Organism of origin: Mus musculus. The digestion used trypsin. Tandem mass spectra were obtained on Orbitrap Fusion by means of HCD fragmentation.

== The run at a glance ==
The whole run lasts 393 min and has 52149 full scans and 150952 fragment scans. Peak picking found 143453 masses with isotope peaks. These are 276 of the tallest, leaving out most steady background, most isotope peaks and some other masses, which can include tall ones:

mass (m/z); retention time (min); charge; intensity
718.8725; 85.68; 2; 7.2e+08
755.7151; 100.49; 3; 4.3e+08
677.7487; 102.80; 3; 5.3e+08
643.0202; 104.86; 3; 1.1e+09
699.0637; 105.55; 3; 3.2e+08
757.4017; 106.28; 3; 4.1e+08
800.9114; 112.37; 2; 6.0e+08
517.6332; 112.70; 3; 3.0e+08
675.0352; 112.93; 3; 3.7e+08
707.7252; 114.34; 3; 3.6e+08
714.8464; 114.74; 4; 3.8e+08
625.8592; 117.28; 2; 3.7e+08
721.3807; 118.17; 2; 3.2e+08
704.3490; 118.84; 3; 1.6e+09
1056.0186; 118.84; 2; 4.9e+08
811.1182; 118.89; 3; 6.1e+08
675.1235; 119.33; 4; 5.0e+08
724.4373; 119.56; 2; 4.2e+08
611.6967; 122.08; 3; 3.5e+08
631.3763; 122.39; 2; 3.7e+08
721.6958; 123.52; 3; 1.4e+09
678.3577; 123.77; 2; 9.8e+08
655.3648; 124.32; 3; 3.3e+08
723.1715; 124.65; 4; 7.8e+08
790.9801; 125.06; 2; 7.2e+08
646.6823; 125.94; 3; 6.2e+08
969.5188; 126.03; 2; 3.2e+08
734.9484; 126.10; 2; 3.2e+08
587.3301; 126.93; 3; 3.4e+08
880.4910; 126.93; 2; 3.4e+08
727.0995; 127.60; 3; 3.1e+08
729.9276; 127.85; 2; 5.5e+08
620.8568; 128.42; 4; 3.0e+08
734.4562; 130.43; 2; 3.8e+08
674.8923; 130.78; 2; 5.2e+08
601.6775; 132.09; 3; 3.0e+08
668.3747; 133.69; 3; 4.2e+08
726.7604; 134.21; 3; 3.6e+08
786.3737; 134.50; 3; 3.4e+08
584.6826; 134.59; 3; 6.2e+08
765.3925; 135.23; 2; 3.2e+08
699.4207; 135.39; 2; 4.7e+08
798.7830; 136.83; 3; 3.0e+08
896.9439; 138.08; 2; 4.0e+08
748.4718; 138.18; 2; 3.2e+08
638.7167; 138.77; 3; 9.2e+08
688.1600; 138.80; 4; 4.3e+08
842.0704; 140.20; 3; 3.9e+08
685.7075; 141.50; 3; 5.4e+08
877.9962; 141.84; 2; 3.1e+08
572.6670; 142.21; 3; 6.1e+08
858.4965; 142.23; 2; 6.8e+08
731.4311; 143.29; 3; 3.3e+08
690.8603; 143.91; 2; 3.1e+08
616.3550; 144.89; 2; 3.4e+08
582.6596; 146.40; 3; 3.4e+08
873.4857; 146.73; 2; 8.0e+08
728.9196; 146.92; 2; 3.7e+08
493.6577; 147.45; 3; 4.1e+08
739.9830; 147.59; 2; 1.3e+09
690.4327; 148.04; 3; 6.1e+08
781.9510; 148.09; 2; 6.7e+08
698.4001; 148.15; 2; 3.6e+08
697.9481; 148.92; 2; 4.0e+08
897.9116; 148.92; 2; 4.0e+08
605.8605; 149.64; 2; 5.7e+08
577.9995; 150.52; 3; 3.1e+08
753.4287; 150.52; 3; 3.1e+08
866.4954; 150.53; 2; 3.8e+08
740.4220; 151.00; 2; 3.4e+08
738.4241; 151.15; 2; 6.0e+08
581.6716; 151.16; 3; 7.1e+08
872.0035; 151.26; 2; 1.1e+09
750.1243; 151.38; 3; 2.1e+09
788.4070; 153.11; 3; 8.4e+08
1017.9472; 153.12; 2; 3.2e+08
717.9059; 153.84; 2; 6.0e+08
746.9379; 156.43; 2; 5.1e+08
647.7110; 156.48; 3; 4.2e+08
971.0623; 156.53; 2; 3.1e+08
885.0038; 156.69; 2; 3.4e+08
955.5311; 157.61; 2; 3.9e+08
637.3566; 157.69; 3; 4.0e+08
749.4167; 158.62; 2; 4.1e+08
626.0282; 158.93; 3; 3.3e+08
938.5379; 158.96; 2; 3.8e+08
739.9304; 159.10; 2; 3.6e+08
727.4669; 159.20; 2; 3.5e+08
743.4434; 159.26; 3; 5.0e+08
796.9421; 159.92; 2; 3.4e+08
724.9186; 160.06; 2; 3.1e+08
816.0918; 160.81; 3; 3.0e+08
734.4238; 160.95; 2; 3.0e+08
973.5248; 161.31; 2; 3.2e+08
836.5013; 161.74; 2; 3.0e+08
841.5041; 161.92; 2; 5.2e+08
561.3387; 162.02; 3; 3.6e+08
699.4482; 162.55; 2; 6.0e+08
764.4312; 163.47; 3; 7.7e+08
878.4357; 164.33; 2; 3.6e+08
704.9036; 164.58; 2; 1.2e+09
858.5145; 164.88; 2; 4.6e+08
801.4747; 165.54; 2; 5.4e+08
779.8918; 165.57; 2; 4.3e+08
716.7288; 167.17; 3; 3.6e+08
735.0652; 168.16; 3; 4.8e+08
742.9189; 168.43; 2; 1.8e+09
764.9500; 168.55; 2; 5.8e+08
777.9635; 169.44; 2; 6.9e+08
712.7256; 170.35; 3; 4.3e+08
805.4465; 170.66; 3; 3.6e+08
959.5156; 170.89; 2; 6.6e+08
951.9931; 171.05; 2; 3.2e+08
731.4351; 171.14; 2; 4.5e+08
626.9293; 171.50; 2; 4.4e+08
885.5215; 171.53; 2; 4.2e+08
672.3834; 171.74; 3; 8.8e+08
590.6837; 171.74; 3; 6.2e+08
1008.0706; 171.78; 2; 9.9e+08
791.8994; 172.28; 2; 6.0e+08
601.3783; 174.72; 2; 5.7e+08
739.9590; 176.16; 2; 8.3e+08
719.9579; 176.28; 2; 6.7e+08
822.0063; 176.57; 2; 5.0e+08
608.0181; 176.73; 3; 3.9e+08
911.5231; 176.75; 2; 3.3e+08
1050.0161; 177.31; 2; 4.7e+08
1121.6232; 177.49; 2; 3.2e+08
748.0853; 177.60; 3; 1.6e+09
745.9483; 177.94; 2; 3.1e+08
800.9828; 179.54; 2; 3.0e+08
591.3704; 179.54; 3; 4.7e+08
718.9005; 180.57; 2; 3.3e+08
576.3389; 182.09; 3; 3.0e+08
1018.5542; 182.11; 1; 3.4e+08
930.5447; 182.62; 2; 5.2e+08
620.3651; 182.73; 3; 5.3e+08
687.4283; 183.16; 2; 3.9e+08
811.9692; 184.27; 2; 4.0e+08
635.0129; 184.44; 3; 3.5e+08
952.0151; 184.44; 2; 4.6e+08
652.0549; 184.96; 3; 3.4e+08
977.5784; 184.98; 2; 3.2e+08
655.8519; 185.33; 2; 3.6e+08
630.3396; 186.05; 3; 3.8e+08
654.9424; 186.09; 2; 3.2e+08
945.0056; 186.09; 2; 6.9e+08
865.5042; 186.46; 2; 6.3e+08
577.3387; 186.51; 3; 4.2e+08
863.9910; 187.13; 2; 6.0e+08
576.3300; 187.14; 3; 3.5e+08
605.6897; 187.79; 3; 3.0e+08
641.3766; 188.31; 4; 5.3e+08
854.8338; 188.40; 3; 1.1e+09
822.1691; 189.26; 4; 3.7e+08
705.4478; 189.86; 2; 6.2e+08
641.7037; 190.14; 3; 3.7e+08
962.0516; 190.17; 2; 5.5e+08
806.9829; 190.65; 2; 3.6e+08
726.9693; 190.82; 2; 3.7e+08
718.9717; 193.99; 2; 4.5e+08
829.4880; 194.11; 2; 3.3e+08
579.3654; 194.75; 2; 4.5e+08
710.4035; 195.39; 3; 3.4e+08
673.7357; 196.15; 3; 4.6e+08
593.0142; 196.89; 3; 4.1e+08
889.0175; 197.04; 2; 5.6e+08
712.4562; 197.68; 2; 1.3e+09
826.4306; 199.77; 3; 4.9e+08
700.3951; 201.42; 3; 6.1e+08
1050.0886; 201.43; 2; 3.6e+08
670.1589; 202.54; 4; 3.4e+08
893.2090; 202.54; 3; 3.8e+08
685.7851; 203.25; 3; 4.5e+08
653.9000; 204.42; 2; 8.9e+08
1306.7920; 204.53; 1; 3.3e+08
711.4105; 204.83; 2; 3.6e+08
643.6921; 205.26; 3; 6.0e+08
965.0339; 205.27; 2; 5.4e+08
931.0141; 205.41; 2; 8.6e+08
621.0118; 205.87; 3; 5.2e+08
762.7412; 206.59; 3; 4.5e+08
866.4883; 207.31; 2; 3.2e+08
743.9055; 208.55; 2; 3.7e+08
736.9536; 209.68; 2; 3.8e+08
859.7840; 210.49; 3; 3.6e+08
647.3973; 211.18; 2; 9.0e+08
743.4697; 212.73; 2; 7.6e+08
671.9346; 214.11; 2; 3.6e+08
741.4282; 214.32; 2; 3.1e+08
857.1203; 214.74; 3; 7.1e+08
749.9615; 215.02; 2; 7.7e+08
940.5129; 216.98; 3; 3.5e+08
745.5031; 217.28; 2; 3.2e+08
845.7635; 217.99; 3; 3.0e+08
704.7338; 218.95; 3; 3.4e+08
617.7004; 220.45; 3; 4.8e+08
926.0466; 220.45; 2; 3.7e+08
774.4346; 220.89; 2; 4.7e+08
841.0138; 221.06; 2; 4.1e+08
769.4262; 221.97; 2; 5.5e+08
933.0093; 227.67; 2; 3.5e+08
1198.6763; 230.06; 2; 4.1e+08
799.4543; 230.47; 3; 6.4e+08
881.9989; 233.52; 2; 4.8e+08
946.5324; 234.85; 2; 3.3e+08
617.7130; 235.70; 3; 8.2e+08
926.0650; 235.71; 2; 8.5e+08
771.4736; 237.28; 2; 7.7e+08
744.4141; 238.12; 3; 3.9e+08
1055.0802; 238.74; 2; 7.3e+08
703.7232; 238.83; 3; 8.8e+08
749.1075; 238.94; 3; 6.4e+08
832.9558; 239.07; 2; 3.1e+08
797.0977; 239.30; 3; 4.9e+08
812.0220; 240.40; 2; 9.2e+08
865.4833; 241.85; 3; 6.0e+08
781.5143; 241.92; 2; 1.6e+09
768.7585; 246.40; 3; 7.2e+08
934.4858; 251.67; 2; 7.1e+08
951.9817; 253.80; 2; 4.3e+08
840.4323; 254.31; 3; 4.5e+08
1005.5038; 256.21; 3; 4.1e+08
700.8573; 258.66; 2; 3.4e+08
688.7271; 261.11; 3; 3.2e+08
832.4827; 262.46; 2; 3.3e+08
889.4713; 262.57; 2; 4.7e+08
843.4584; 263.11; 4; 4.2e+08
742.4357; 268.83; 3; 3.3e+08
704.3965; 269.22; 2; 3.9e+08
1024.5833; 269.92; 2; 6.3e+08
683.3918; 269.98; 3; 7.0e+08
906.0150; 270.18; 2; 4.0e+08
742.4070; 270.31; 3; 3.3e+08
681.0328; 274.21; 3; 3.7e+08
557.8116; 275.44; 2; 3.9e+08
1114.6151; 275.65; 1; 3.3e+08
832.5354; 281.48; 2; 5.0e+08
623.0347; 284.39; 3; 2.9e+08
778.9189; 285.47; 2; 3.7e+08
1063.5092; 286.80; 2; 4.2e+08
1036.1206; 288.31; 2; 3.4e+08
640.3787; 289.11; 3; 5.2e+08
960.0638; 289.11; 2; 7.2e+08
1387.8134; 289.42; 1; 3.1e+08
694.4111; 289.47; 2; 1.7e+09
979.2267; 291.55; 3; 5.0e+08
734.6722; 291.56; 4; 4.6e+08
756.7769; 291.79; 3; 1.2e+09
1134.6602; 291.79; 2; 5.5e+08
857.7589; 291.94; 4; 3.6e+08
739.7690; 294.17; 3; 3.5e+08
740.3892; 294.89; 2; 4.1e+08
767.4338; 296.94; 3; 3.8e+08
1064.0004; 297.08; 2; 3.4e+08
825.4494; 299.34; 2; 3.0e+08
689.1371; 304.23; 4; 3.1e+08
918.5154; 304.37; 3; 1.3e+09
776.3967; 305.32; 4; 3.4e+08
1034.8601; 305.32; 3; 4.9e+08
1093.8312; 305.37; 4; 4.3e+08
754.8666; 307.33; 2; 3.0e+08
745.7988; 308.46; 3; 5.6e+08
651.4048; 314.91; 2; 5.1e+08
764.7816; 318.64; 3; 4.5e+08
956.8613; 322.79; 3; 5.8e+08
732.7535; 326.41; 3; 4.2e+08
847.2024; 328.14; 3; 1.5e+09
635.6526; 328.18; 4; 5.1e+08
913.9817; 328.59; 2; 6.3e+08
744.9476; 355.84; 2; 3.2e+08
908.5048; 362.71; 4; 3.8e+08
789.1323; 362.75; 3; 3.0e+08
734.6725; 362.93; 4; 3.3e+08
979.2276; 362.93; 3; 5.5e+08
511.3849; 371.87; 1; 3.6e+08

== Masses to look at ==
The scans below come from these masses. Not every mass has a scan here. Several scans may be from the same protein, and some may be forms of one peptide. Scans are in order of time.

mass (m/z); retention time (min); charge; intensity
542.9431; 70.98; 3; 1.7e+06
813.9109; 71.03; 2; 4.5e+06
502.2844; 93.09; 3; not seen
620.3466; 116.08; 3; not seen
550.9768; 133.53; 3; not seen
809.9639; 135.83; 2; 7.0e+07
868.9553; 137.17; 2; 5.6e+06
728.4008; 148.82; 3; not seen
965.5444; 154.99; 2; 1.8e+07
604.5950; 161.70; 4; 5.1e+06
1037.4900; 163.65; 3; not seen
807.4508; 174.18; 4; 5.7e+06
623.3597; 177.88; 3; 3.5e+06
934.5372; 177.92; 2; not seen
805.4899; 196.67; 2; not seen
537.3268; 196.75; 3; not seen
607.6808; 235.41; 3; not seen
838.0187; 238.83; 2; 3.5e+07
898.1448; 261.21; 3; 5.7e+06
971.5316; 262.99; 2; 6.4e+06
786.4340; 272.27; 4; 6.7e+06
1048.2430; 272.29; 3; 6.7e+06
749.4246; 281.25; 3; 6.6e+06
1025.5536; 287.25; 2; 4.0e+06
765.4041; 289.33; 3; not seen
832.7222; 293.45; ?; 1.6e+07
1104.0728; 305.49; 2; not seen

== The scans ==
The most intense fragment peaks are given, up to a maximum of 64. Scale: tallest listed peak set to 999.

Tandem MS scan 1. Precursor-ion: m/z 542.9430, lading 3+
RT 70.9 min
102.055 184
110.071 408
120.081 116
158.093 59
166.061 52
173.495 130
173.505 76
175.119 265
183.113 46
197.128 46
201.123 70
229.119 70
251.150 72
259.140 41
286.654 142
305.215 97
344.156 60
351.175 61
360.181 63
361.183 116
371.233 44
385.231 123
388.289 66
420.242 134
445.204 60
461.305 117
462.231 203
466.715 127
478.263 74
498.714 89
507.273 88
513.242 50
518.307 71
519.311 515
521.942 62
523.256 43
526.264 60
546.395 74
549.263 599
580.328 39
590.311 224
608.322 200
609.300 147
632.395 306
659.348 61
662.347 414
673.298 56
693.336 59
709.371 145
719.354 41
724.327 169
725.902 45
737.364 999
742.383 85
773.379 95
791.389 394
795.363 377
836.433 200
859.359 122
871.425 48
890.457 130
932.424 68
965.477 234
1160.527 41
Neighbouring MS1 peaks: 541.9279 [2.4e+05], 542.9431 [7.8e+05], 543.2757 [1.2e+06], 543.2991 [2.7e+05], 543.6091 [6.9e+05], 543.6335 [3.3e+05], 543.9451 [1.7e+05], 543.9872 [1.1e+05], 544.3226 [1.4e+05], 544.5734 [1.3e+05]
Interpreted peaks: 175.119 = y1 +R, 361.183 = y3 +GE, 462.231 = y4 +T, 549.263 = y5 +S, 662.347 = y6 +I, 791.389 = y7 +E, 890.457 = y8 +V, 420.242 = b1 +[+304.2071]-D, 507.273 = b2 +S, 608.322 = b3 +T, 737.364 = b4 +E, 836.433 = b5 +V, 965.477 = b6 +E, 158.093 = y1-17, 344.156 = y3-17, 445.204 = y4-17, 773.379 = y7-18, 590.311 = b3-18, 719.354 = b4-18, 580.328 = a3, 709.371 = a4, 183.113 = internal IS-18, 201.123 = internal IS, 229.119 = internal EV, 102.055 = imm E, 305.215 = whole tag
Rank 1: [+304.2071]-DSTEVEISTGER
Conf.: firm, 99%
Close rivals: nothing close

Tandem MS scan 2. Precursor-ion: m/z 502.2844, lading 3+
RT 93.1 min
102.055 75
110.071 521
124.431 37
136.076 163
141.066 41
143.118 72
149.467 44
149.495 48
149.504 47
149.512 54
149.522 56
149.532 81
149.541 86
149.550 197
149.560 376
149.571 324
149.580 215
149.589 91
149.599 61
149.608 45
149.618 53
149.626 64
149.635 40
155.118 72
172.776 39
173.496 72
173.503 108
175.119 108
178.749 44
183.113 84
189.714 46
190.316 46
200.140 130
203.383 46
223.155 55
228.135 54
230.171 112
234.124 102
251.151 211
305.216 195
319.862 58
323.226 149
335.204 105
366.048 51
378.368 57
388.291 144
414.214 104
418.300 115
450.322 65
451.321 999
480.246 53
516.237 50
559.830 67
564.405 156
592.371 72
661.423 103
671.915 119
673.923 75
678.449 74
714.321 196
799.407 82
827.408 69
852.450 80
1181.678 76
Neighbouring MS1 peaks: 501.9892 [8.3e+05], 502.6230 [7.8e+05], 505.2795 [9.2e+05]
Interpreted peaks: 451.321 = y1 +K[+304.2071], 564.405 = y2 +I, 678.449 = y3 +N, 251.151 = b2 +LH, 414.214 = b3 +Y, 714.321 = b6 +NEG, 827.408 = b7 +L, 661.423 = y3-17, 223.155 = a2, 799.407 = a7, 102.055 = imm E, 110.071 = imm H, 136.076 = imm Y, 305.216 = whole tag
Rank 1: LHYNEGLNIK[+304.2071]
Conf.: firm, 99%
Close rivals: nothing close

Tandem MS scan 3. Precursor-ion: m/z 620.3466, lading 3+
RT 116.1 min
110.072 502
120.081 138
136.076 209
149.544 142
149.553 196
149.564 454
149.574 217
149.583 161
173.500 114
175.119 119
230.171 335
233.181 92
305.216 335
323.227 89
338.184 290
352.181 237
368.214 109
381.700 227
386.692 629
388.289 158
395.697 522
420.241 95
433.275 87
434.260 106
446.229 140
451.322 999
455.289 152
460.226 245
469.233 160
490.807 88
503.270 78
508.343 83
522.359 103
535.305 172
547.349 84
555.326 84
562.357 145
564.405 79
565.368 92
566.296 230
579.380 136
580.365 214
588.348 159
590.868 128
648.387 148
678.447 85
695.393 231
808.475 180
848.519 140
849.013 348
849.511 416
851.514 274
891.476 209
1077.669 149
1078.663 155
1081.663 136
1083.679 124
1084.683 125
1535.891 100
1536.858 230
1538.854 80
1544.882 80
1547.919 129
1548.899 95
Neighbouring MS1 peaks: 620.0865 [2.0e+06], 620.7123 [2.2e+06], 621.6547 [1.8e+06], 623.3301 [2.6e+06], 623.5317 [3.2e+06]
Interpreted peaks: 451.322 = y1 +K[+304.2071], 579.380 = y2 +Q, 434.260 = b1 +[+304.2071]-E, 535.305 = b2 +T, 648.387 = b3 +L, 562.357 = y2-17, 891.476 = b6-18, 305.216 = whole tag
Rank 1: [+304.2071]-ETLSSSLEEQK[+304.2071]
Conf.: firm, 98%
Close rivals: nothing close

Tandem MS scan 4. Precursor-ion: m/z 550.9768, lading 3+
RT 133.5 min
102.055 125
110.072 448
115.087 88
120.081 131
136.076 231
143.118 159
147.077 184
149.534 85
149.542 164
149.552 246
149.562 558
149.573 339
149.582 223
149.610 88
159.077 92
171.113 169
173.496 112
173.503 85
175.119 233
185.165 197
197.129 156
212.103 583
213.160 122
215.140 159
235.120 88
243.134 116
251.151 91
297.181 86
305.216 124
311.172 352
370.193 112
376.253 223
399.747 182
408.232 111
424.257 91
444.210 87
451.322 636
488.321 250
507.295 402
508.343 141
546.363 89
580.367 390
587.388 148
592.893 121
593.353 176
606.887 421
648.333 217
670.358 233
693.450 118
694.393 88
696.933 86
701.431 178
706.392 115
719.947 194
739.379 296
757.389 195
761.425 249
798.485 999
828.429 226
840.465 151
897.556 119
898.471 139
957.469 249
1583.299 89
Interpreted peaks: 451.322 = y1 +K[+304.2071], 580.367 = y2 +E, 693.450 = y3 +L, 376.253 = b1 +[+304.2071]-A, 507.295 = b2 +M, 670.358 = b3 +Y, 757.389 = b4 +S, 828.429 = b5 +A, 957.469 = b6 +E, 739.379 = b4-18, 102.055 = imm E, 136.076 = imm Y, 305.216 = whole tag
Rank 1: [+304.2071]-AMYSAELEK[+304.2071] picked at isotope +1
Conf.: firm, 99%
Close rivals: nothing close

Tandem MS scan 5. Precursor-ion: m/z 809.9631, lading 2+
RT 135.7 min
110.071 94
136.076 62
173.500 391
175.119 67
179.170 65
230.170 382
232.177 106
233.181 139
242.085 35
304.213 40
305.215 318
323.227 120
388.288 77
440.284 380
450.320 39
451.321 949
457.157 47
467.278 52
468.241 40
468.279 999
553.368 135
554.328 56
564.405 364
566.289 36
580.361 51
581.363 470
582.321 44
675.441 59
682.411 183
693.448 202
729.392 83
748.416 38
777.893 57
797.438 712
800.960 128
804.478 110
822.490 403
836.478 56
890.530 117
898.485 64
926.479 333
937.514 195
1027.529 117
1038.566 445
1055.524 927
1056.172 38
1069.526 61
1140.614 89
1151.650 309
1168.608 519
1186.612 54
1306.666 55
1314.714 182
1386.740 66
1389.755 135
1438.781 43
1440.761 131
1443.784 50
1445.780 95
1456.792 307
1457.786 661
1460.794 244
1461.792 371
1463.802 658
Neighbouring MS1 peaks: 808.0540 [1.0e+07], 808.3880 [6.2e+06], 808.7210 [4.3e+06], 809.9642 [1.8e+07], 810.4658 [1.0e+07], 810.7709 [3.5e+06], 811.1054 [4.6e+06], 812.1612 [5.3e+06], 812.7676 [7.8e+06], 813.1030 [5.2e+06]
Interpreted peaks: 451.321 = y1 +K[+304.2071], 580.361 = y2 +E, 693.448 = y3 +L, 822.490 = y4 +E, 937.514 = y5 +D, 1038.566 = y6 +T, 581.363 = b2 +[+304.2071]-LY, 682.411 = b3 +T, 797.438 = b4 +D, 926.479 = b5 +E, 1168.608 = b7 +LE, 675.441 = y3-18, 804.478 = y4-18, 553.368 = a2, 898.485 = a5, 1140.614 = a7, 800.960 = precursor-18^2, 136.076 = imm Y, 305.215 = whole tag
Rank 1: [+304.2071]-LYTDELEK[+304.2071]
Conf.: tentative, 55%
Close rivals: [+304.2071]-YLTDLEEK[+304.2071] [speculative, 15%]

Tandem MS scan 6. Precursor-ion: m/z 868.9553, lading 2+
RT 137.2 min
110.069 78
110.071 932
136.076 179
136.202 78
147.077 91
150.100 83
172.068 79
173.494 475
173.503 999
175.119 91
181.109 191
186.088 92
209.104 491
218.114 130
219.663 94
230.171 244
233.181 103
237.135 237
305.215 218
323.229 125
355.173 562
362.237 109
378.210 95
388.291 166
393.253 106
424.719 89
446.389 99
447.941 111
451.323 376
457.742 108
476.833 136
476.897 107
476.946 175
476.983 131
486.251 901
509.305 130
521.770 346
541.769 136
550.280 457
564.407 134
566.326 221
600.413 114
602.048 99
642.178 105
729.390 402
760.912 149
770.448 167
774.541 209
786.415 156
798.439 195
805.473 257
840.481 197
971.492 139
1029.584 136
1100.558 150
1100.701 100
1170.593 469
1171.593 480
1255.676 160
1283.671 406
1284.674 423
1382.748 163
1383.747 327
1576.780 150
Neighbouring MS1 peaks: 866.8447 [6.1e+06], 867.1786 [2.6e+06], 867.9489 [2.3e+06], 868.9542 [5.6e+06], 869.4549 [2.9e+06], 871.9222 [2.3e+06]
Interpreted peaks: 147.077 = y1 +Q, 218.114 = y2 +A, 355.173 = y3 +H, 1171.593 = y12, 362.237 = b1 +[+304.2071]-G, 509.305 = b2 +F, 566.326 = b3 +G, 729.390 = b4 +Y, 786.415 = b5 +G, 971.492 = b7 +QG, 1170.593 = b10 +AGA, 1283.671 = b11 +L, 1382.748 = b12 +V, 1255.676 = a11, 186.088 = internal GAG, 110.071 = imm H, 136.076 = imm Y, 305.215 = whole tag, 1284.674 = b11+i
Rank 1: [+304.2071]-GFGYGQGAGALVHAQ
Conf.: firm, 99%
Close rivals: nothing close

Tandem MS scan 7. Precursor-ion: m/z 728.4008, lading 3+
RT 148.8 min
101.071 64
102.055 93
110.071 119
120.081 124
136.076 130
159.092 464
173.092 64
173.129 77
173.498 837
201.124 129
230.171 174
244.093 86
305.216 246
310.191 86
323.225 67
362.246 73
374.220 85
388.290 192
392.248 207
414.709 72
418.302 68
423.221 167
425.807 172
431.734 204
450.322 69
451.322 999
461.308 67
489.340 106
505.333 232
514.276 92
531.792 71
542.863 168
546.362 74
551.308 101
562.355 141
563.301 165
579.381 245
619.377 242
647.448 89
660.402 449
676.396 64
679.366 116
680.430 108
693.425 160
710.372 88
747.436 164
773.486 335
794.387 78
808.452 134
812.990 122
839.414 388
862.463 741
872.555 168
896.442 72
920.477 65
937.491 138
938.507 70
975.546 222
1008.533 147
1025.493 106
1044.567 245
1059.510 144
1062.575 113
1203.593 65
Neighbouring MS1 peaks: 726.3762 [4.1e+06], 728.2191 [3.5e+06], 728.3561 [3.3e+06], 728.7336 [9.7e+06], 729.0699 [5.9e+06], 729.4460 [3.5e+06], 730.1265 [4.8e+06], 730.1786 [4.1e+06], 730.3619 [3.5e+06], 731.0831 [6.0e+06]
Interpreted peaks: 451.322 = y1 +K[+304.2071], 579.381 = y2 +Q, 693.425 = y3 +N, 808.452 = y4 +D, 937.491 = y5 +E, 1008.533 = y6 +A, 392.248 = b1 +[+304.2071]-S, 505.333 = b2 +L, 619.377 = b3 +N, 747.436 = b4 +Q, 862.463 = b5 +D, 975.546 = b6 +I, 1062.575 = b7 +S, 562.355 = y2-17, 676.396 = y3-17, 710.372 = y10-17^2, 1044.567 = b7-18, 101.071 = imm Q, 102.055 = imm E, 305.216 = whole tag
Rank 1: [+304.2071]-SLNQDISLAEDNQK[+304.2071]
Conf.: firm, 99%
Close rivals: nothing close

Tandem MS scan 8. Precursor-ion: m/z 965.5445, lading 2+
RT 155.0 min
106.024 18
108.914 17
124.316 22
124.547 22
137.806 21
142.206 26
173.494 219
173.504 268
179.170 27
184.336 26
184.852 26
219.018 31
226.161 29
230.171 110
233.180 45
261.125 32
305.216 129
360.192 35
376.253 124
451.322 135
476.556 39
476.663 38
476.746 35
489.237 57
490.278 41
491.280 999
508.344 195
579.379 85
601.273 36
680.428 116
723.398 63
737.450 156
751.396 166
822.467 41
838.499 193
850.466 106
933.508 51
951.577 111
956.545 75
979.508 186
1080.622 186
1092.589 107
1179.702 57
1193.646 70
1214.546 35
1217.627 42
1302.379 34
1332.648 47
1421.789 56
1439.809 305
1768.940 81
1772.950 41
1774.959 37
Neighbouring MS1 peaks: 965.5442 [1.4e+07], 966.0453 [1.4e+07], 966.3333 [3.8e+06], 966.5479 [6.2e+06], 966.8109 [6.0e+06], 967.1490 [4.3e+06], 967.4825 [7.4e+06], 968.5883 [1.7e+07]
Interpreted peaks: 451.322 = y1 +K[+304.2071], 508.344 = y2 +G, 579.379 = y3 +A, 680.428 = y4 +T, 737.450 = y5 +G, 838.499 = y6 +T, 951.577 = y7 +I, 1080.622 = y8 +E, 1179.702 = y9 +V, 1439.809 = y11 +PY, 376.253 = b1 +[+304.2071]-A, 491.280 = b2 +D, 751.396 = b4 +PY, 850.466 = b5 +V, 979.508 = b6 +E, 1092.589 = b7 +I, 1193.646 = b8 +T, 1421.789 = y11-18, 723.398 = a4, 822.467 = a5, 956.545 = precursor-18^2, 261.125 = internal PY, 360.192 = internal PYV, 489.237 = internal PYVE, 305.216 = whole tag
Rank 1: [+304.2071]-ADPYVEITGTAGK[+304.2071]
Conf.: firm, 99%
Close rivals: nothing close

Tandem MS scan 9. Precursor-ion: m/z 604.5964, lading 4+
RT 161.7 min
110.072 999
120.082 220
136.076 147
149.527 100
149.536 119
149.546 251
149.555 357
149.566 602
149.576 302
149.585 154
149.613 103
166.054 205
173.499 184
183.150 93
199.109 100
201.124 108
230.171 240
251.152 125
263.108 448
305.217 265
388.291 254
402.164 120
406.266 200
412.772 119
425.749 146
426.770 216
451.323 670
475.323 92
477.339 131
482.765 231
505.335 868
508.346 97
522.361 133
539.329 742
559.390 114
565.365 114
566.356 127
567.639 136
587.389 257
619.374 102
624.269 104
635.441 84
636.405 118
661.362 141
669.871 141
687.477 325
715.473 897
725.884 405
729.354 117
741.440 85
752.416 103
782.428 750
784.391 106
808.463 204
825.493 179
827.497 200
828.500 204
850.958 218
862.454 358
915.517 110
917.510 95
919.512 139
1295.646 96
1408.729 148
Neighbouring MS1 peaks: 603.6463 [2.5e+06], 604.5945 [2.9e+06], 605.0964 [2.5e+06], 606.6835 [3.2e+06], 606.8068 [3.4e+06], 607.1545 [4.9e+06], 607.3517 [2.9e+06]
Interpreted peaks: 451.323 = y1 +K[+304.2071], 808.463 = y4 +PEM, 539.329 = y6^2 +IR, 661.362 = y8^2 +ED, 725.884 = y9^2 +E, 782.428 = y10^2 +L, 850.958 = y11^2 +H, 567.639 = y11^3, 406.266 = b1 +[+304.2071]-T, 505.335 = b2 +V, 715.473 = b4 +PL, 426.770 = b5^2 +H, 669.871 = b9^2, 917.510 = b13^2, 477.339 = a2, 687.477 = a4, 251.152 = internal LH, 110.072 = imm H, 305.217 = whole tag
Rank 1: [+304.2071]-TVPLHLEEDIRPEMK[+304.2071]
Conf.: firm, 99%
Close rivals: nothing close

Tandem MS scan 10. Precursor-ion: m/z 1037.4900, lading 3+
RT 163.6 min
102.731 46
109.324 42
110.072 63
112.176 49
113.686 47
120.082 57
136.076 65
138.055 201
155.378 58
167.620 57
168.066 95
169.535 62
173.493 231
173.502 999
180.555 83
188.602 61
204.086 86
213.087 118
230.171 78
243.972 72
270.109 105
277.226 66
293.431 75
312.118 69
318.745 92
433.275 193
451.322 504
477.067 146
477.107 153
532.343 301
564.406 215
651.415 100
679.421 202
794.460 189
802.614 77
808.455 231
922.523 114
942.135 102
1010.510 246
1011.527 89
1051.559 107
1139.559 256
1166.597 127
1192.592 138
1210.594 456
Interpreted peaks: 451.322 = y1 +K[+304.2071], 564.406 = y2 +L, 794.460 = y4 +DD, 922.523 = y5 +Q, 1051.559 = y6 +E, 1166.597 = y7 +D, 433.275 = b1 +[+304.2071]-Q, 532.343 = b2 +V, 808.455 = b4 +FE, 1010.510 = b6 +SD, 1139.559 = b7 +E, 1210.594 = b8 +A, 1192.592 = b8-18, 651.415 = a3, 213.087 = internal PD, 270.109 = internal PDG, 120.082 = imm F, 136.076 = imm Y
Rank 1: [+304.2071]-QVFESDEAPDGSSYQDEQDDLK[+304.2071]
Conf.: firm, 99%
Close rivals: nothing close

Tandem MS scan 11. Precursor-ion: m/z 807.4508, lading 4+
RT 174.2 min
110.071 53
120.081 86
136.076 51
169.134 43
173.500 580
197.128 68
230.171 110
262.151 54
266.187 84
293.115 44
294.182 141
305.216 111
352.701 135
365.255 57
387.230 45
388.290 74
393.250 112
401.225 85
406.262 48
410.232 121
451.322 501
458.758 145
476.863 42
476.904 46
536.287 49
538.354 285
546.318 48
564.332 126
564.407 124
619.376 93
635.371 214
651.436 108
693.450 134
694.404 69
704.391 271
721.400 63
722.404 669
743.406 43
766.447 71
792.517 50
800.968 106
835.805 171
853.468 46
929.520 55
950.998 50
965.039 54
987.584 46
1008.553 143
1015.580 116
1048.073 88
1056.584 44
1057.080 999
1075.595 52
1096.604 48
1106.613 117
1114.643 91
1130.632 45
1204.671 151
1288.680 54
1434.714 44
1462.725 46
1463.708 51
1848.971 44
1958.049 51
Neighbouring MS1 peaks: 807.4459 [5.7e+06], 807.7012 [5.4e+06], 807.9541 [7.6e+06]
Interpreted peaks: 451.322 = y1 +K[+304.2071], 538.354 = y2 +S, 651.436 = y3 +L, 800.968 = y11^2, 929.520 = y13^2 +EQ, 965.039 = y14^2 +A, 1008.553 = y15^2 +S, 1057.080 = y16^2 +P, 1106.613 = y17^2 +V, 1204.671 = y19^2 +PV, 835.805 = y20^3 +P, 406.262 = b1 +[+304.2071]-T, 564.332 = b3 +SA, 635.371 = b4 +A, 722.404 = b5 +S, 1015.580 = b8 +PPV, 1114.643 = b9 +V, 1288.680 = b22^2, 1048.073 = y16-18^2, 546.318 = b3-18, 704.391 = b5-18, 694.404 = a5, 987.584 = a8, 169.134 = internal PV-28, 197.128 = internal PV, 294.182 = internal PPV, 393.250 = internal PPVV, 305.216 = whole tag
Rank 1: [+304.2071]-TSAASPPVVPSAEQPRPIVEEELSK[+304.2071]
Conf.: firm, 99%
Close rivals: nothing close

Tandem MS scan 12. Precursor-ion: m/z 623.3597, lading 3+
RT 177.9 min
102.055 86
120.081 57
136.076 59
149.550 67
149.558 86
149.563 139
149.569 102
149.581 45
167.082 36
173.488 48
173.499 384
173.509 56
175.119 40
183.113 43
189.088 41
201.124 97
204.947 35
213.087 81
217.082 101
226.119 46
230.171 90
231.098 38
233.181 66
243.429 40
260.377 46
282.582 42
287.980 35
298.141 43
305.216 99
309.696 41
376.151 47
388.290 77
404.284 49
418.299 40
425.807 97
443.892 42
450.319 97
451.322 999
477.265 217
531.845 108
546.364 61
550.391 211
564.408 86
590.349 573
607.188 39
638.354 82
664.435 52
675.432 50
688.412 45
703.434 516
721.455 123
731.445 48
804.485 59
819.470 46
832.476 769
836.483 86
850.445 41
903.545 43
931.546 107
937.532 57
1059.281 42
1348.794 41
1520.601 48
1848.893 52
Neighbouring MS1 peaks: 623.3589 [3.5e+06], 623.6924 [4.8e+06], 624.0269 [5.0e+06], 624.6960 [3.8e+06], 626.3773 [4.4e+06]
Interpreted peaks: 451.322 = y1 +K[+304.2071], 550.391 = y2 +V, 664.435 = y3 +N, 721.455 = y4 +G, 836.483 = y5 +D, 937.532 = y6 +T, 477.265 = b2 +[+304.2071]-GD, 590.349 = b3 +L, 703.434 = b4 +L, 832.476 = b5 +E, 931.546 = b6 +V, 804.485 = a5, 903.545 = a6, 183.113 = internal VT-18, 189.088 = internal TD-28, 201.124 = internal VT, 217.082 = internal TD, 102.055 = imm E, 305.216 = whole tag
Rank 1: [+304.2071]-GDLLEVTDGNVK[+304.2071]
Conf.: firm, 99%
Close rivals: nothing close

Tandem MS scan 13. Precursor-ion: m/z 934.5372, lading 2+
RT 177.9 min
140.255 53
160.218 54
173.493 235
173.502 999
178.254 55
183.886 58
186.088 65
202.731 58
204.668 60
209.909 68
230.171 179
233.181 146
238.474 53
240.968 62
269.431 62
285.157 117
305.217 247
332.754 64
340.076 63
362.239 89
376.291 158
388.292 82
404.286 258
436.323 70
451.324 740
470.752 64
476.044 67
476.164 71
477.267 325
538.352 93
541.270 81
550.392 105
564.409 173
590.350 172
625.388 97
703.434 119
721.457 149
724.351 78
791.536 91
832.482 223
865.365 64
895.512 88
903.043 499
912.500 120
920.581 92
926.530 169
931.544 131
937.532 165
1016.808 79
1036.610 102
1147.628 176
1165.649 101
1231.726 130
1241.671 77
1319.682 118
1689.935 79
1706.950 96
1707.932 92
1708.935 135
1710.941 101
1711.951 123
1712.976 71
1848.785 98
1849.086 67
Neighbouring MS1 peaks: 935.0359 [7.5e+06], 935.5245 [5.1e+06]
Same neutral mass as scan 12, at another charge and at about the same time. Recurring here: that scan's b3, b4, b5, b6, y1, y2, y4 and y6.
Interpreted peaks: 451.324 = y1 +K[+304.2071], 550.392 = y2 +V, 721.457 = y4 +GN, 937.532 = y6 +TD, 1036.610 = y7 +V, 1165.649 = y8 +E, 362.239 = b1 +[+304.2071]-G, 477.267 = b2 +D, 590.350 = b3 +L, 703.434 = b4 +L, 832.482 = b5 +E, 931.544 = b6 +V, 1147.628 = b8 +TD, 305.217 = whole tag
Rank 1: [+304.2071]-GDLLEVTDGNVK[+304.2071]
Conf.: firm, 99%
Close rivals: nothing close

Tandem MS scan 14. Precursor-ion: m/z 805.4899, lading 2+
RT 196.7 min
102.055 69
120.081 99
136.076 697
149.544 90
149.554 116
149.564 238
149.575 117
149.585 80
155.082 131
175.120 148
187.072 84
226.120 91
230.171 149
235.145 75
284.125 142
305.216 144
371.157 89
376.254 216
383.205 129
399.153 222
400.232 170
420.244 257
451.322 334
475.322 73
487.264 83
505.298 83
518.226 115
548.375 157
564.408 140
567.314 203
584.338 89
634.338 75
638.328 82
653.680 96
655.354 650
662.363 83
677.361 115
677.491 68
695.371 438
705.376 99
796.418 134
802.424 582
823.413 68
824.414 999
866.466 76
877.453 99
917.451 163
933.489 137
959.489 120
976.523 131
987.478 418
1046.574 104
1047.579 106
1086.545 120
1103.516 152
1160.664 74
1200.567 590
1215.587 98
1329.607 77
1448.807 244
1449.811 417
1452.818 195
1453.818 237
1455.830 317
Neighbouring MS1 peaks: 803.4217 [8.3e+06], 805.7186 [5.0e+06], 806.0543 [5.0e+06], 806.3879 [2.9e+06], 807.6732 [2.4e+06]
Interpreted peaks: 451.322 = y1 +K[+304.2071], 564.408 = y2 +L, 677.491 = y3 +L, 376.254 = b1 +[+304.2071]-A, 505.298 = b2 +E, 634.338 = b3 +E, 705.376 = b4 +A, 933.489 = b6 +VE, 1046.574 = b7 +L, 102.055 = imm E, 305.216 = whole tag, 1047.579 = b7+i
Rank 1: [+304.2071]-AEEAVELLK[+304.2071]
Conf.: good, 90%
Close rivals: nothing close
Probable second peptide in the scan: [+304.2071]-DFQEYVEPGEDFPASPQR, charge 3, m/z 805.72; its peaks: 175.120 = y1, 400.232 = y3, 487.264 = y4, 567.314 = b2, 655.354 = y6, 695.371 = b3, 802.424 = y7, 824.414 = b4, 917.451 = y8, 987.478 = b5, 1086.545 = b6, 1103.516 = y10, 1200.567 = y11, 1215.587 = b7, 1329.607 = y12

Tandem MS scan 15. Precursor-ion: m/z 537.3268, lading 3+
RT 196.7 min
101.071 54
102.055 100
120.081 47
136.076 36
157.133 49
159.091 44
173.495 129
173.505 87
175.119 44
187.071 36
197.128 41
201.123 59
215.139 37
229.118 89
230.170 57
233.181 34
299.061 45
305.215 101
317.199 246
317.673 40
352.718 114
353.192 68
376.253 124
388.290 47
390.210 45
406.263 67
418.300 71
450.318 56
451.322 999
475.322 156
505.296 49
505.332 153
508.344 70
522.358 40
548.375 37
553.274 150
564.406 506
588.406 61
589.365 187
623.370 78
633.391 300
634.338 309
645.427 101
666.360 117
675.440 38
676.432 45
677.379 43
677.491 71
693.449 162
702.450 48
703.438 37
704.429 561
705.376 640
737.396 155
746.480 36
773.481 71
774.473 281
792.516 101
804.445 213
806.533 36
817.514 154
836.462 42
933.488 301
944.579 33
Same neutral mass as scan 14, at another charge and at about the same time. Recurring here: that scan's b1, b2, b3, b4, b6, y1, y2 and y3.
Interpreted peaks: 451.322 = y1 +K[+304.2071], 564.406 = y2 +L, 677.491 = y3 +L, 806.533 = y4 +E, 376.253 = b1 +[+304.2071]-A, 505.296 = b2 +E, 634.338 = b3 +E, 705.376 = b4 +A, 804.445 = b5 +V, 933.488 = b6 +E, 677.379 = a4, 102.055 = imm E, 305.215 = whole tag
Rank 1: [+304.2071]-AEEAVELLK[+304.2071]
Conf.: firm, 99%
Close rivals: nothing close

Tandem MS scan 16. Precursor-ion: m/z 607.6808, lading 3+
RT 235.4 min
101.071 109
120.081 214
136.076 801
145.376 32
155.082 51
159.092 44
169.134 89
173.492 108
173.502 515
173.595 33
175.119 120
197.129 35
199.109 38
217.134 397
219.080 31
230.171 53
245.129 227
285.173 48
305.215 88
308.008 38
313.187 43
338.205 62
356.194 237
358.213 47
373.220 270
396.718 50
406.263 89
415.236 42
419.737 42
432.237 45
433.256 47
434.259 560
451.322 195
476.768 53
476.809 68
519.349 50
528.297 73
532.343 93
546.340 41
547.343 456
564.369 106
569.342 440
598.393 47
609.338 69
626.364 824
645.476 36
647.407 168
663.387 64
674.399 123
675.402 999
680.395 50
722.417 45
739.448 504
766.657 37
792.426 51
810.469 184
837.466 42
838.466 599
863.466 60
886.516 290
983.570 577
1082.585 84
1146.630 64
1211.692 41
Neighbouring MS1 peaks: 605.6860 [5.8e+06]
Interpreted peaks: 175.119 = y1 +R, 373.220 = y3 +PT, 569.342 = y5 +PV, 285.173 = y5^2, 626.364 = y6 +G, 739.448 = y7 +L, 886.516 = y8 +F, 983.570 = y9 +P, 1146.630 = y10 +Y, 434.259 = b1 +[+304.2071]-E, 547.343 = b2 +I, 675.402 = b3 +Q, 838.466 = b4 +Y, 1082.585 = b6 +PF, 356.194 = y3-17, 609.338 = y6-17, 722.417 = y7-17, 406.263 = a1, 519.349 = a2, 647.407 = a3, 810.469 = a4, 155.082 = internal GP, 169.134 = internal PV-28, 197.129 = internal PV, 199.109 = internal PT, 217.134 = internal PF-28, 245.129 = internal PF, 358.213 = internal PFL, 415.236 = internal PFLG, 101.071 = imm Q, 120.081 = imm F, 136.076 = imm Y, 305.215 = whole tag
Rank 1: [+304.2071]-EIQYPFLGPVPTR
Conf.: firm, 99%
Close rivals: nothing close

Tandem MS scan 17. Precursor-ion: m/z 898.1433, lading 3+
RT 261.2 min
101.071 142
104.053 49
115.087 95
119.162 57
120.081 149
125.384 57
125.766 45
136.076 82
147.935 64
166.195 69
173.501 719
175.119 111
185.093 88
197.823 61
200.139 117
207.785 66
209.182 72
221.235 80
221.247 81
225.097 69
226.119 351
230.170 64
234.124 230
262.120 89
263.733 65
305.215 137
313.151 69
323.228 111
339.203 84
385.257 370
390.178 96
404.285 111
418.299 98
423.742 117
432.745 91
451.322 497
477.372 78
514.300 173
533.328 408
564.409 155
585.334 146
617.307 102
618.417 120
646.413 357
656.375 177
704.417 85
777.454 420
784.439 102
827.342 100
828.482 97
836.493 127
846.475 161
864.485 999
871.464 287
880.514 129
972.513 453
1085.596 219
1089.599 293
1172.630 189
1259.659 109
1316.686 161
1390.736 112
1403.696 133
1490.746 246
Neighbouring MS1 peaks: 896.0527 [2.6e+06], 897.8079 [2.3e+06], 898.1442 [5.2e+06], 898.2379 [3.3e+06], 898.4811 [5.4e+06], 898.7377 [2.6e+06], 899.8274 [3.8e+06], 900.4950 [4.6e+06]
Interpreted peaks: 175.119 = y1 +R, 385.257 = y3 +PL, 514.300 = y4 +E, 585.334 = y5 +A, 656.375 = y6 +A, 784.439 = y7 +Q, 871.464 = y8 +S, 972.513 = y9 +T, 1085.596 = y10 +L, 1172.630 = y11 +S, 1259.659 = y12 +S, 1316.686 = y13 +G, 1490.746 = y15 +SS, 418.299 = b1 +[+304.2071]-L, 533.328 = b2 +D, 646.413 = b3 +I, 777.454 = b4 +M, 864.485 = b5 +S, 1089.599 = b7 +PQ, 846.475 = b5-18, 618.417 = a3, 836.493 = a5, 185.093 = internal SP, 226.119 = internal PQ, 313.151 = internal SPQ, 339.203 = internal PQL, 101.071 = imm Q, 104.053 = imm M, 305.215 = whole tag
Rank 1: [+304.2071]-LDIMSPQLSSGSSLTSQAAEPLR
Conf.: firm, 99%
Close rivals: nothing close

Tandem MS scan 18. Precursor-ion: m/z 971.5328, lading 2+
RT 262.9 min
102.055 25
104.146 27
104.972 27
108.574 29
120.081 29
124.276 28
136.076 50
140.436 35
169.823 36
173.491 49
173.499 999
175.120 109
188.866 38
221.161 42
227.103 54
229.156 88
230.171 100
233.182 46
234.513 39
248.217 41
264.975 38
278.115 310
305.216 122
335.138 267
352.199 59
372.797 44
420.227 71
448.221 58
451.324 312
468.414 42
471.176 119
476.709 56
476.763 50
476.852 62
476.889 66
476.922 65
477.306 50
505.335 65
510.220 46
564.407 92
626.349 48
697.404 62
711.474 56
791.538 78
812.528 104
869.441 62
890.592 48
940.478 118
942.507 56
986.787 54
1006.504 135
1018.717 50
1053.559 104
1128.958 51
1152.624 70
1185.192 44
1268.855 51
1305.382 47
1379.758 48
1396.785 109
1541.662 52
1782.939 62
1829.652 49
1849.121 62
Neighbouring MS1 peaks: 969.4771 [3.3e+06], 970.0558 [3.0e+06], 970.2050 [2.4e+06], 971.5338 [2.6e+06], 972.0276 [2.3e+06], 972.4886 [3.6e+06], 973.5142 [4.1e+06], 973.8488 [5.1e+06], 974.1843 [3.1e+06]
Interpreted peaks: 451.324 = y1 +K[+304.2071], 564.407 = y2 +I, 711.474 = y3 +F, 812.528 = y4 +T, 278.115 = b2 +NY, 335.138 = b3 +G, 448.221 = b4 +L, 420.227 = a4, 471.176 = internal PEED, 102.055 = imm E, 120.081 = imm F, 136.076 = imm Y, 305.216 = whole tag
Rank 1: NYGLVPEEDITFIK[+304.2071]
Conf.: firm, 99%
Close rivals: nothing close

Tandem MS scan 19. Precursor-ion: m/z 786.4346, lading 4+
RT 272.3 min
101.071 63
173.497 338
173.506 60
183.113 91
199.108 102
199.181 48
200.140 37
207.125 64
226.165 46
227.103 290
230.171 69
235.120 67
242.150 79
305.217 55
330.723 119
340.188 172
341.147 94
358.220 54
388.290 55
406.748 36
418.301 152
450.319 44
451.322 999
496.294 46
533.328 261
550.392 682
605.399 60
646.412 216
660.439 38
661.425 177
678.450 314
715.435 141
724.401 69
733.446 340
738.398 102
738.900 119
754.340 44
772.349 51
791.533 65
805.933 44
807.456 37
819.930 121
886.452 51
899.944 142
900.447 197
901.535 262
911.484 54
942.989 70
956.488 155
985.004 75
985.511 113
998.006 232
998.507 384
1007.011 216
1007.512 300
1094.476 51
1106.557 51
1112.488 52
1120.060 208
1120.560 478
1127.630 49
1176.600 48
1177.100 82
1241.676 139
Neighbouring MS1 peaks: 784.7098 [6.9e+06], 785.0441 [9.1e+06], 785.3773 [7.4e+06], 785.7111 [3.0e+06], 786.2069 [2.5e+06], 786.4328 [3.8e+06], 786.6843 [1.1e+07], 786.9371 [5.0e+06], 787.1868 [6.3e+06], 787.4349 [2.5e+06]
Interpreted peaks: 451.322 = y1 +K[+304.2071], 226.165 = y1^2, 550.392 = y2 +V, 678.450 = y3 +Q, 791.533 = y4 +L, 418.301 = b1 +[+304.2071]-I, 533.328 = b2 +D, 646.412 = b3 +I, 733.446 = b4 +S, 901.535 = b6 +PA, 1127.630 = b8 +PE, 1241.676 = b9 +N, 738.398 = b11^2 +PH, 819.930 = b12^2 +Y, 899.944 = b13^2 +C[+57.0215], 956.488 = b14^2 +L, 1007.011 = b15^2 +T, 1120.060 = b17^2 +PE, 1176.600 = b18^2 +L, 660.439 = y3-18, 661.425 = y3-17, 715.435 = b4-18, 998.006 = b15-18^2, 998.507 = b15-17^2, 199.108 = internal TP, 207.125 = internal PH-28, 227.103 = internal PE, 235.120 = internal PH, 242.150 = internal LQ, 340.188 = internal PEL, 341.147 = internal PEN, 772.349 = internal PHYC[+57.0215]LT, 101.071 = imm Q, 305.217 = whole tag, 738.900 = b11^2+i, 900.447 = b13^2+i, 1007.512 = b15^2+i, 1120.560 = b17^2+i, 1177.100 = b18^2+i
Rank 1: [+304.2071]-IDISPAPENPHYC[+57.0215]LTPELLQVK[+304.2071]
Conf.: firm, 99%
Close rivals: nothing close

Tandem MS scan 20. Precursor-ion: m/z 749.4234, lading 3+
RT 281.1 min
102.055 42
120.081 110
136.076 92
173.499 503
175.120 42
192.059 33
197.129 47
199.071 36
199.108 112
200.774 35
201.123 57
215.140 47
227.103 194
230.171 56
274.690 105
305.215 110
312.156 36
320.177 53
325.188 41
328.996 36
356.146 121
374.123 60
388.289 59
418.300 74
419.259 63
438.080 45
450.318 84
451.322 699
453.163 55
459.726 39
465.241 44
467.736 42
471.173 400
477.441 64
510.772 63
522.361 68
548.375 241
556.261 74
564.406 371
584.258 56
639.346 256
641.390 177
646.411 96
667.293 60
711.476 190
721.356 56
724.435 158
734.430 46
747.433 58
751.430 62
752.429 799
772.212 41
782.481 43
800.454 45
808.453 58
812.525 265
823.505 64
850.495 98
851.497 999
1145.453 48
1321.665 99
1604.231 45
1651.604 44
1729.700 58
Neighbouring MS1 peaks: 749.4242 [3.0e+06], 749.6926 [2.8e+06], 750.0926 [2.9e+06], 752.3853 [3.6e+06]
Against scan 18, this peptide measures about 304.20 Da heavier. Shared peaks include that scan's y1, y2, y3 and y4. Moved by the same mass: scan 18's b3 to 639.346, b4 to 752.429.
Interpreted peaks: 451.322 = y1 +K[+304.2071], 564.406 = y2 +I, 711.476 = y3 +F, 812.525 = y4 +T, 419.259 = b1 +[+304.2071]-N, 639.346 = b3 +YG, 752.429 = b4 +L, 851.497 = b5 +V, 1321.665 = b9, 724.435 = a4, 823.505 = a5, 197.129 = internal VP, 199.108 = internal PE-28, 215.140 = internal IT, 227.103 = internal PE, 356.146 = internal PEE, 374.123 = internal EED, 471.173 = internal PEED, 584.258 = internal PEEDI, 102.055 = imm E, 120.081 = imm F, 136.076 = imm Y, 305.215 = whole tag
Rank 1: [+304.2071]-NYGLVPEEDITFIK[+304.2071]
Conf.: firm, 99%
Close rivals: nothing close

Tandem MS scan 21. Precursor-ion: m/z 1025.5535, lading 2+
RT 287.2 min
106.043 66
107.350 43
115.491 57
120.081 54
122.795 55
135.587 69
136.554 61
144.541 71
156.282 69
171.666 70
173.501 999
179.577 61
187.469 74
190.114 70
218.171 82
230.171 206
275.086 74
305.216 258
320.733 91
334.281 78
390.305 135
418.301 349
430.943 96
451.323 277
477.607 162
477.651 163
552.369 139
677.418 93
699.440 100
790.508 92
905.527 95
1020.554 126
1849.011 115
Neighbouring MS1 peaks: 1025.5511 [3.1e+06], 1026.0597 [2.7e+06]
Interpreted peaks: 451.323 = y1 +K[+304.2071], 552.369 = y2 +T, 699.440 = y3 +F, 418.301 = b1 +[+304.2071]-I, 677.418 = b4 +STA, 790.508 = b5 +I, 905.527 = b6 +D, 1020.554 = b7 +D, 390.305 = a1, 120.081 = imm F, 305.216 = whole tag
Rank 1: [+304.2071]-ISTAIDDMEAFTK[+304.2071]
Conf.: firm, 99%
Close rivals: nothing close

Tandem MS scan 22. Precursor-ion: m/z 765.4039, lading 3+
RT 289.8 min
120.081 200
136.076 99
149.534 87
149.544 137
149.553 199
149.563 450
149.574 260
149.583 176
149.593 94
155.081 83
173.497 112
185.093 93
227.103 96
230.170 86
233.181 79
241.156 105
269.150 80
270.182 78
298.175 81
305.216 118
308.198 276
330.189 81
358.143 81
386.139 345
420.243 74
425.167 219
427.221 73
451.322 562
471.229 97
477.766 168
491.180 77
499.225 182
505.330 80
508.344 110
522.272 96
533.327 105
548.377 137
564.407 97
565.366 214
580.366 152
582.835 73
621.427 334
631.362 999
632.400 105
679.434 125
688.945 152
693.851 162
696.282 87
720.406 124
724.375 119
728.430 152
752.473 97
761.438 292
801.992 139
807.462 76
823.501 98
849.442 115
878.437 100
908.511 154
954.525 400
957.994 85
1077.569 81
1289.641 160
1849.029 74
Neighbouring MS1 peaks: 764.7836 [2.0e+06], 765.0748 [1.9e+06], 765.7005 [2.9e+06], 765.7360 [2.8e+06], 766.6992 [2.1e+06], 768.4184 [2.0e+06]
Interpreted peaks: 522.272 = y4, 720.406 = y6 +VV, 849.442 = y7 +E, 1077.569 = y9 +DI, 1289.641 = y11 +PD, 693.851 = y12^2 +P, 420.243 = b1 +[+304.2071]-D, 533.327 = b2 +L, 632.400 = b3 +V, 761.438 = b4 +E, 908.511 = b5 +F, 505.330 = a2, 120.081 = imm F, 136.076 = imm Y, 305.216 = whole tag
Rank 1: [+304.2071]-DLVEFPPDDIEVVYSPR
Conf.: firm, 99%
Close rivals: nothing close

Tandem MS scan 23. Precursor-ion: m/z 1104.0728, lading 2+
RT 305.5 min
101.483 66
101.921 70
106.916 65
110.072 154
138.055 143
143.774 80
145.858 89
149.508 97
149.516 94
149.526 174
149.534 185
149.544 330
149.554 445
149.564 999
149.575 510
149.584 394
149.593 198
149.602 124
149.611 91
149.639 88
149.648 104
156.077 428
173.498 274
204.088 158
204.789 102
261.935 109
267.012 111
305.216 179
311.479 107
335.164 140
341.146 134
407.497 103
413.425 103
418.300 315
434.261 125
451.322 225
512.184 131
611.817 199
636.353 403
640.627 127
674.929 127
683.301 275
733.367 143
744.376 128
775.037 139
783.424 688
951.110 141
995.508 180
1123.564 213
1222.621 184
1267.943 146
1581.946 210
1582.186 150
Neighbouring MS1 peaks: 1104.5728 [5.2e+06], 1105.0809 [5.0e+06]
Interpreted peaks: 156.077 = y1 +H, 434.261 = b1 +[+304.2071]-E, 636.353 = b3 +TT, 783.424 = b4 +F, 995.508 = b6 +PD, 1123.564 = b7 +Q, 1222.621 = b8 +V, 341.146 = internal PDQ, 683.301 = internal PDQVQD, 110.072 = imm H, 305.216 = whole tag
Rank 1: [+304.2071]-ETTFPDQVQDLVFNLH
Conf.: good, 85%
Close rivals: nothing close

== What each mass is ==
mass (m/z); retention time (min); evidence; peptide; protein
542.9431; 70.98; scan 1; [+304.2071]-DSTEVEISTGER; Dock7
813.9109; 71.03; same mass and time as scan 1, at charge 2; [+304.2071]-DSTEVEISTGER; Dock7
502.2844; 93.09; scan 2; LHYNEGLNIK[+304.2071]; Ppp1r2
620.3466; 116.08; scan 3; [+304.2071]-ETLSSSLEEQK[+304.2071]; Trip11
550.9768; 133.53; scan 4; [+304.2071]-AMYSAELEK[+304.2071] picked at isotope +1; Trip11
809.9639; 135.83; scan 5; [+304.2071]-LYTDELEK[+304.2071] (uncertain); -
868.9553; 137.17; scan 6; [+304.2071]-GFGYGQGAGALVHAQ; Csrp2
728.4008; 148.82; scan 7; [+304.2071]-SLNQDISLAEDNQK[+304.2071]; Trip11
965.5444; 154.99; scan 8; [+304.2071]-ADPYVEITGTAGK[+304.2071]; Samhd1
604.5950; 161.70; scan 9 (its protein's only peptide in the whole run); [+304.2071]-TVPLHLEEDIRPEMK[+304.2071]; Scd1 (rests on one peptide)
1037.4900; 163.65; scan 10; [+304.2071]-QVFESDEAPDGSSYQDEQDDLK[+304.2071]; Dock7
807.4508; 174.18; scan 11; [+304.2071]-TSAASPPVVPSAEQPRPIVEEELSK[+304.2071]; Ppp1r2
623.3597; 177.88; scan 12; [+304.2071]-GDLLEVTDGNVK[+304.2071]; Naa25
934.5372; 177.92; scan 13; [+304.2071]-GDLLEVTDGNVK[+304.2071]; Naa25
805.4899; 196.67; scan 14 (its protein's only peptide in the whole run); [+304.2071]-AEEAVELLK[+304.2071]; Adat2 (rests on one peptide)
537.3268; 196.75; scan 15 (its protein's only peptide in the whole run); [+304.2071]-AEEAVELLK[+304.2071]; Adat2 (rests on one peptide)
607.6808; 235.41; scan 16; [+304.2071]-EIQYPFLGPVPTR; Naa25
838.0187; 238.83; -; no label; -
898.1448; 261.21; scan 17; [+304.2071]-LDIMSPQLSSGSSLTSQAAEPLR; Trip11
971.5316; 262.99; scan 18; NYGLVPEEDITFIK[+304.2071]; Samhd1
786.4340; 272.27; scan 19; [+304.2071]-IDISPAPENPHYC[+57.0215]LTPELLQVK[+304.2071]; Dock7
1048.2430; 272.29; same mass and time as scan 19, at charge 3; [+304.2071]-IDISPAPENPHYC[+57.0215]LTPELLQVK[+304.2071]; Dock7
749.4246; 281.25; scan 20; [+304.2071]-NYGLVPEEDITFIK[+304.2071]; Samhd1
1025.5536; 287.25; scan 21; [+304.2071]-ISTAIDDMEAFTK[+304.2071]; Samhd1
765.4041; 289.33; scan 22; [+304.2071]-DLVEFPPDDIEVVYSPR; Dock7
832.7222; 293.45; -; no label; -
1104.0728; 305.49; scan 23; [+304.2071]-ETTFPDQVQDLVFNLH; Dock7

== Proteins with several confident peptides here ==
- Scans 1, 10, 19, 22 and 23: 5 peptides of Dedicator of cytokinesis protein 7 (Dock7, Q8R1A4). These scans cover residues 78-94, 156-177, 418-429, 511-532 and 1625-1640 of its 2130 residues.
- Scans 2 and 11: 2 peptides of Protein phosphatase inhibitor 2 (Ppp1r2, Q9DCL8). These scans cover residues 19-43 and 147-156 of its 206 residues.
- Scans 3, 4, 7 and 17: 4 peptides of Thyroid hormone receptor interactor 11 (Trip11, B2RY51). These scans cover residues 406-419, 791-801, 1306-1328 and 1686-1694 of its 1976 residues.
- Scans 8, 18, 20 and 21: 3 peptides of Deoxynucleoside triphosphate triphosphohydrolase SAMHD1 (Samhd1, Q60710). These scans cover residues 288-301, 436-448 and 452-464 of its 658 residues.
- Scans 12, 13 and 16: 2 peptides of N-alpha-acetyltransferase 25, NatB auxiliary subunit (Naa25, Q8BWZ3). These scans cover residues 748-760 and 821-832 of its 972 residues.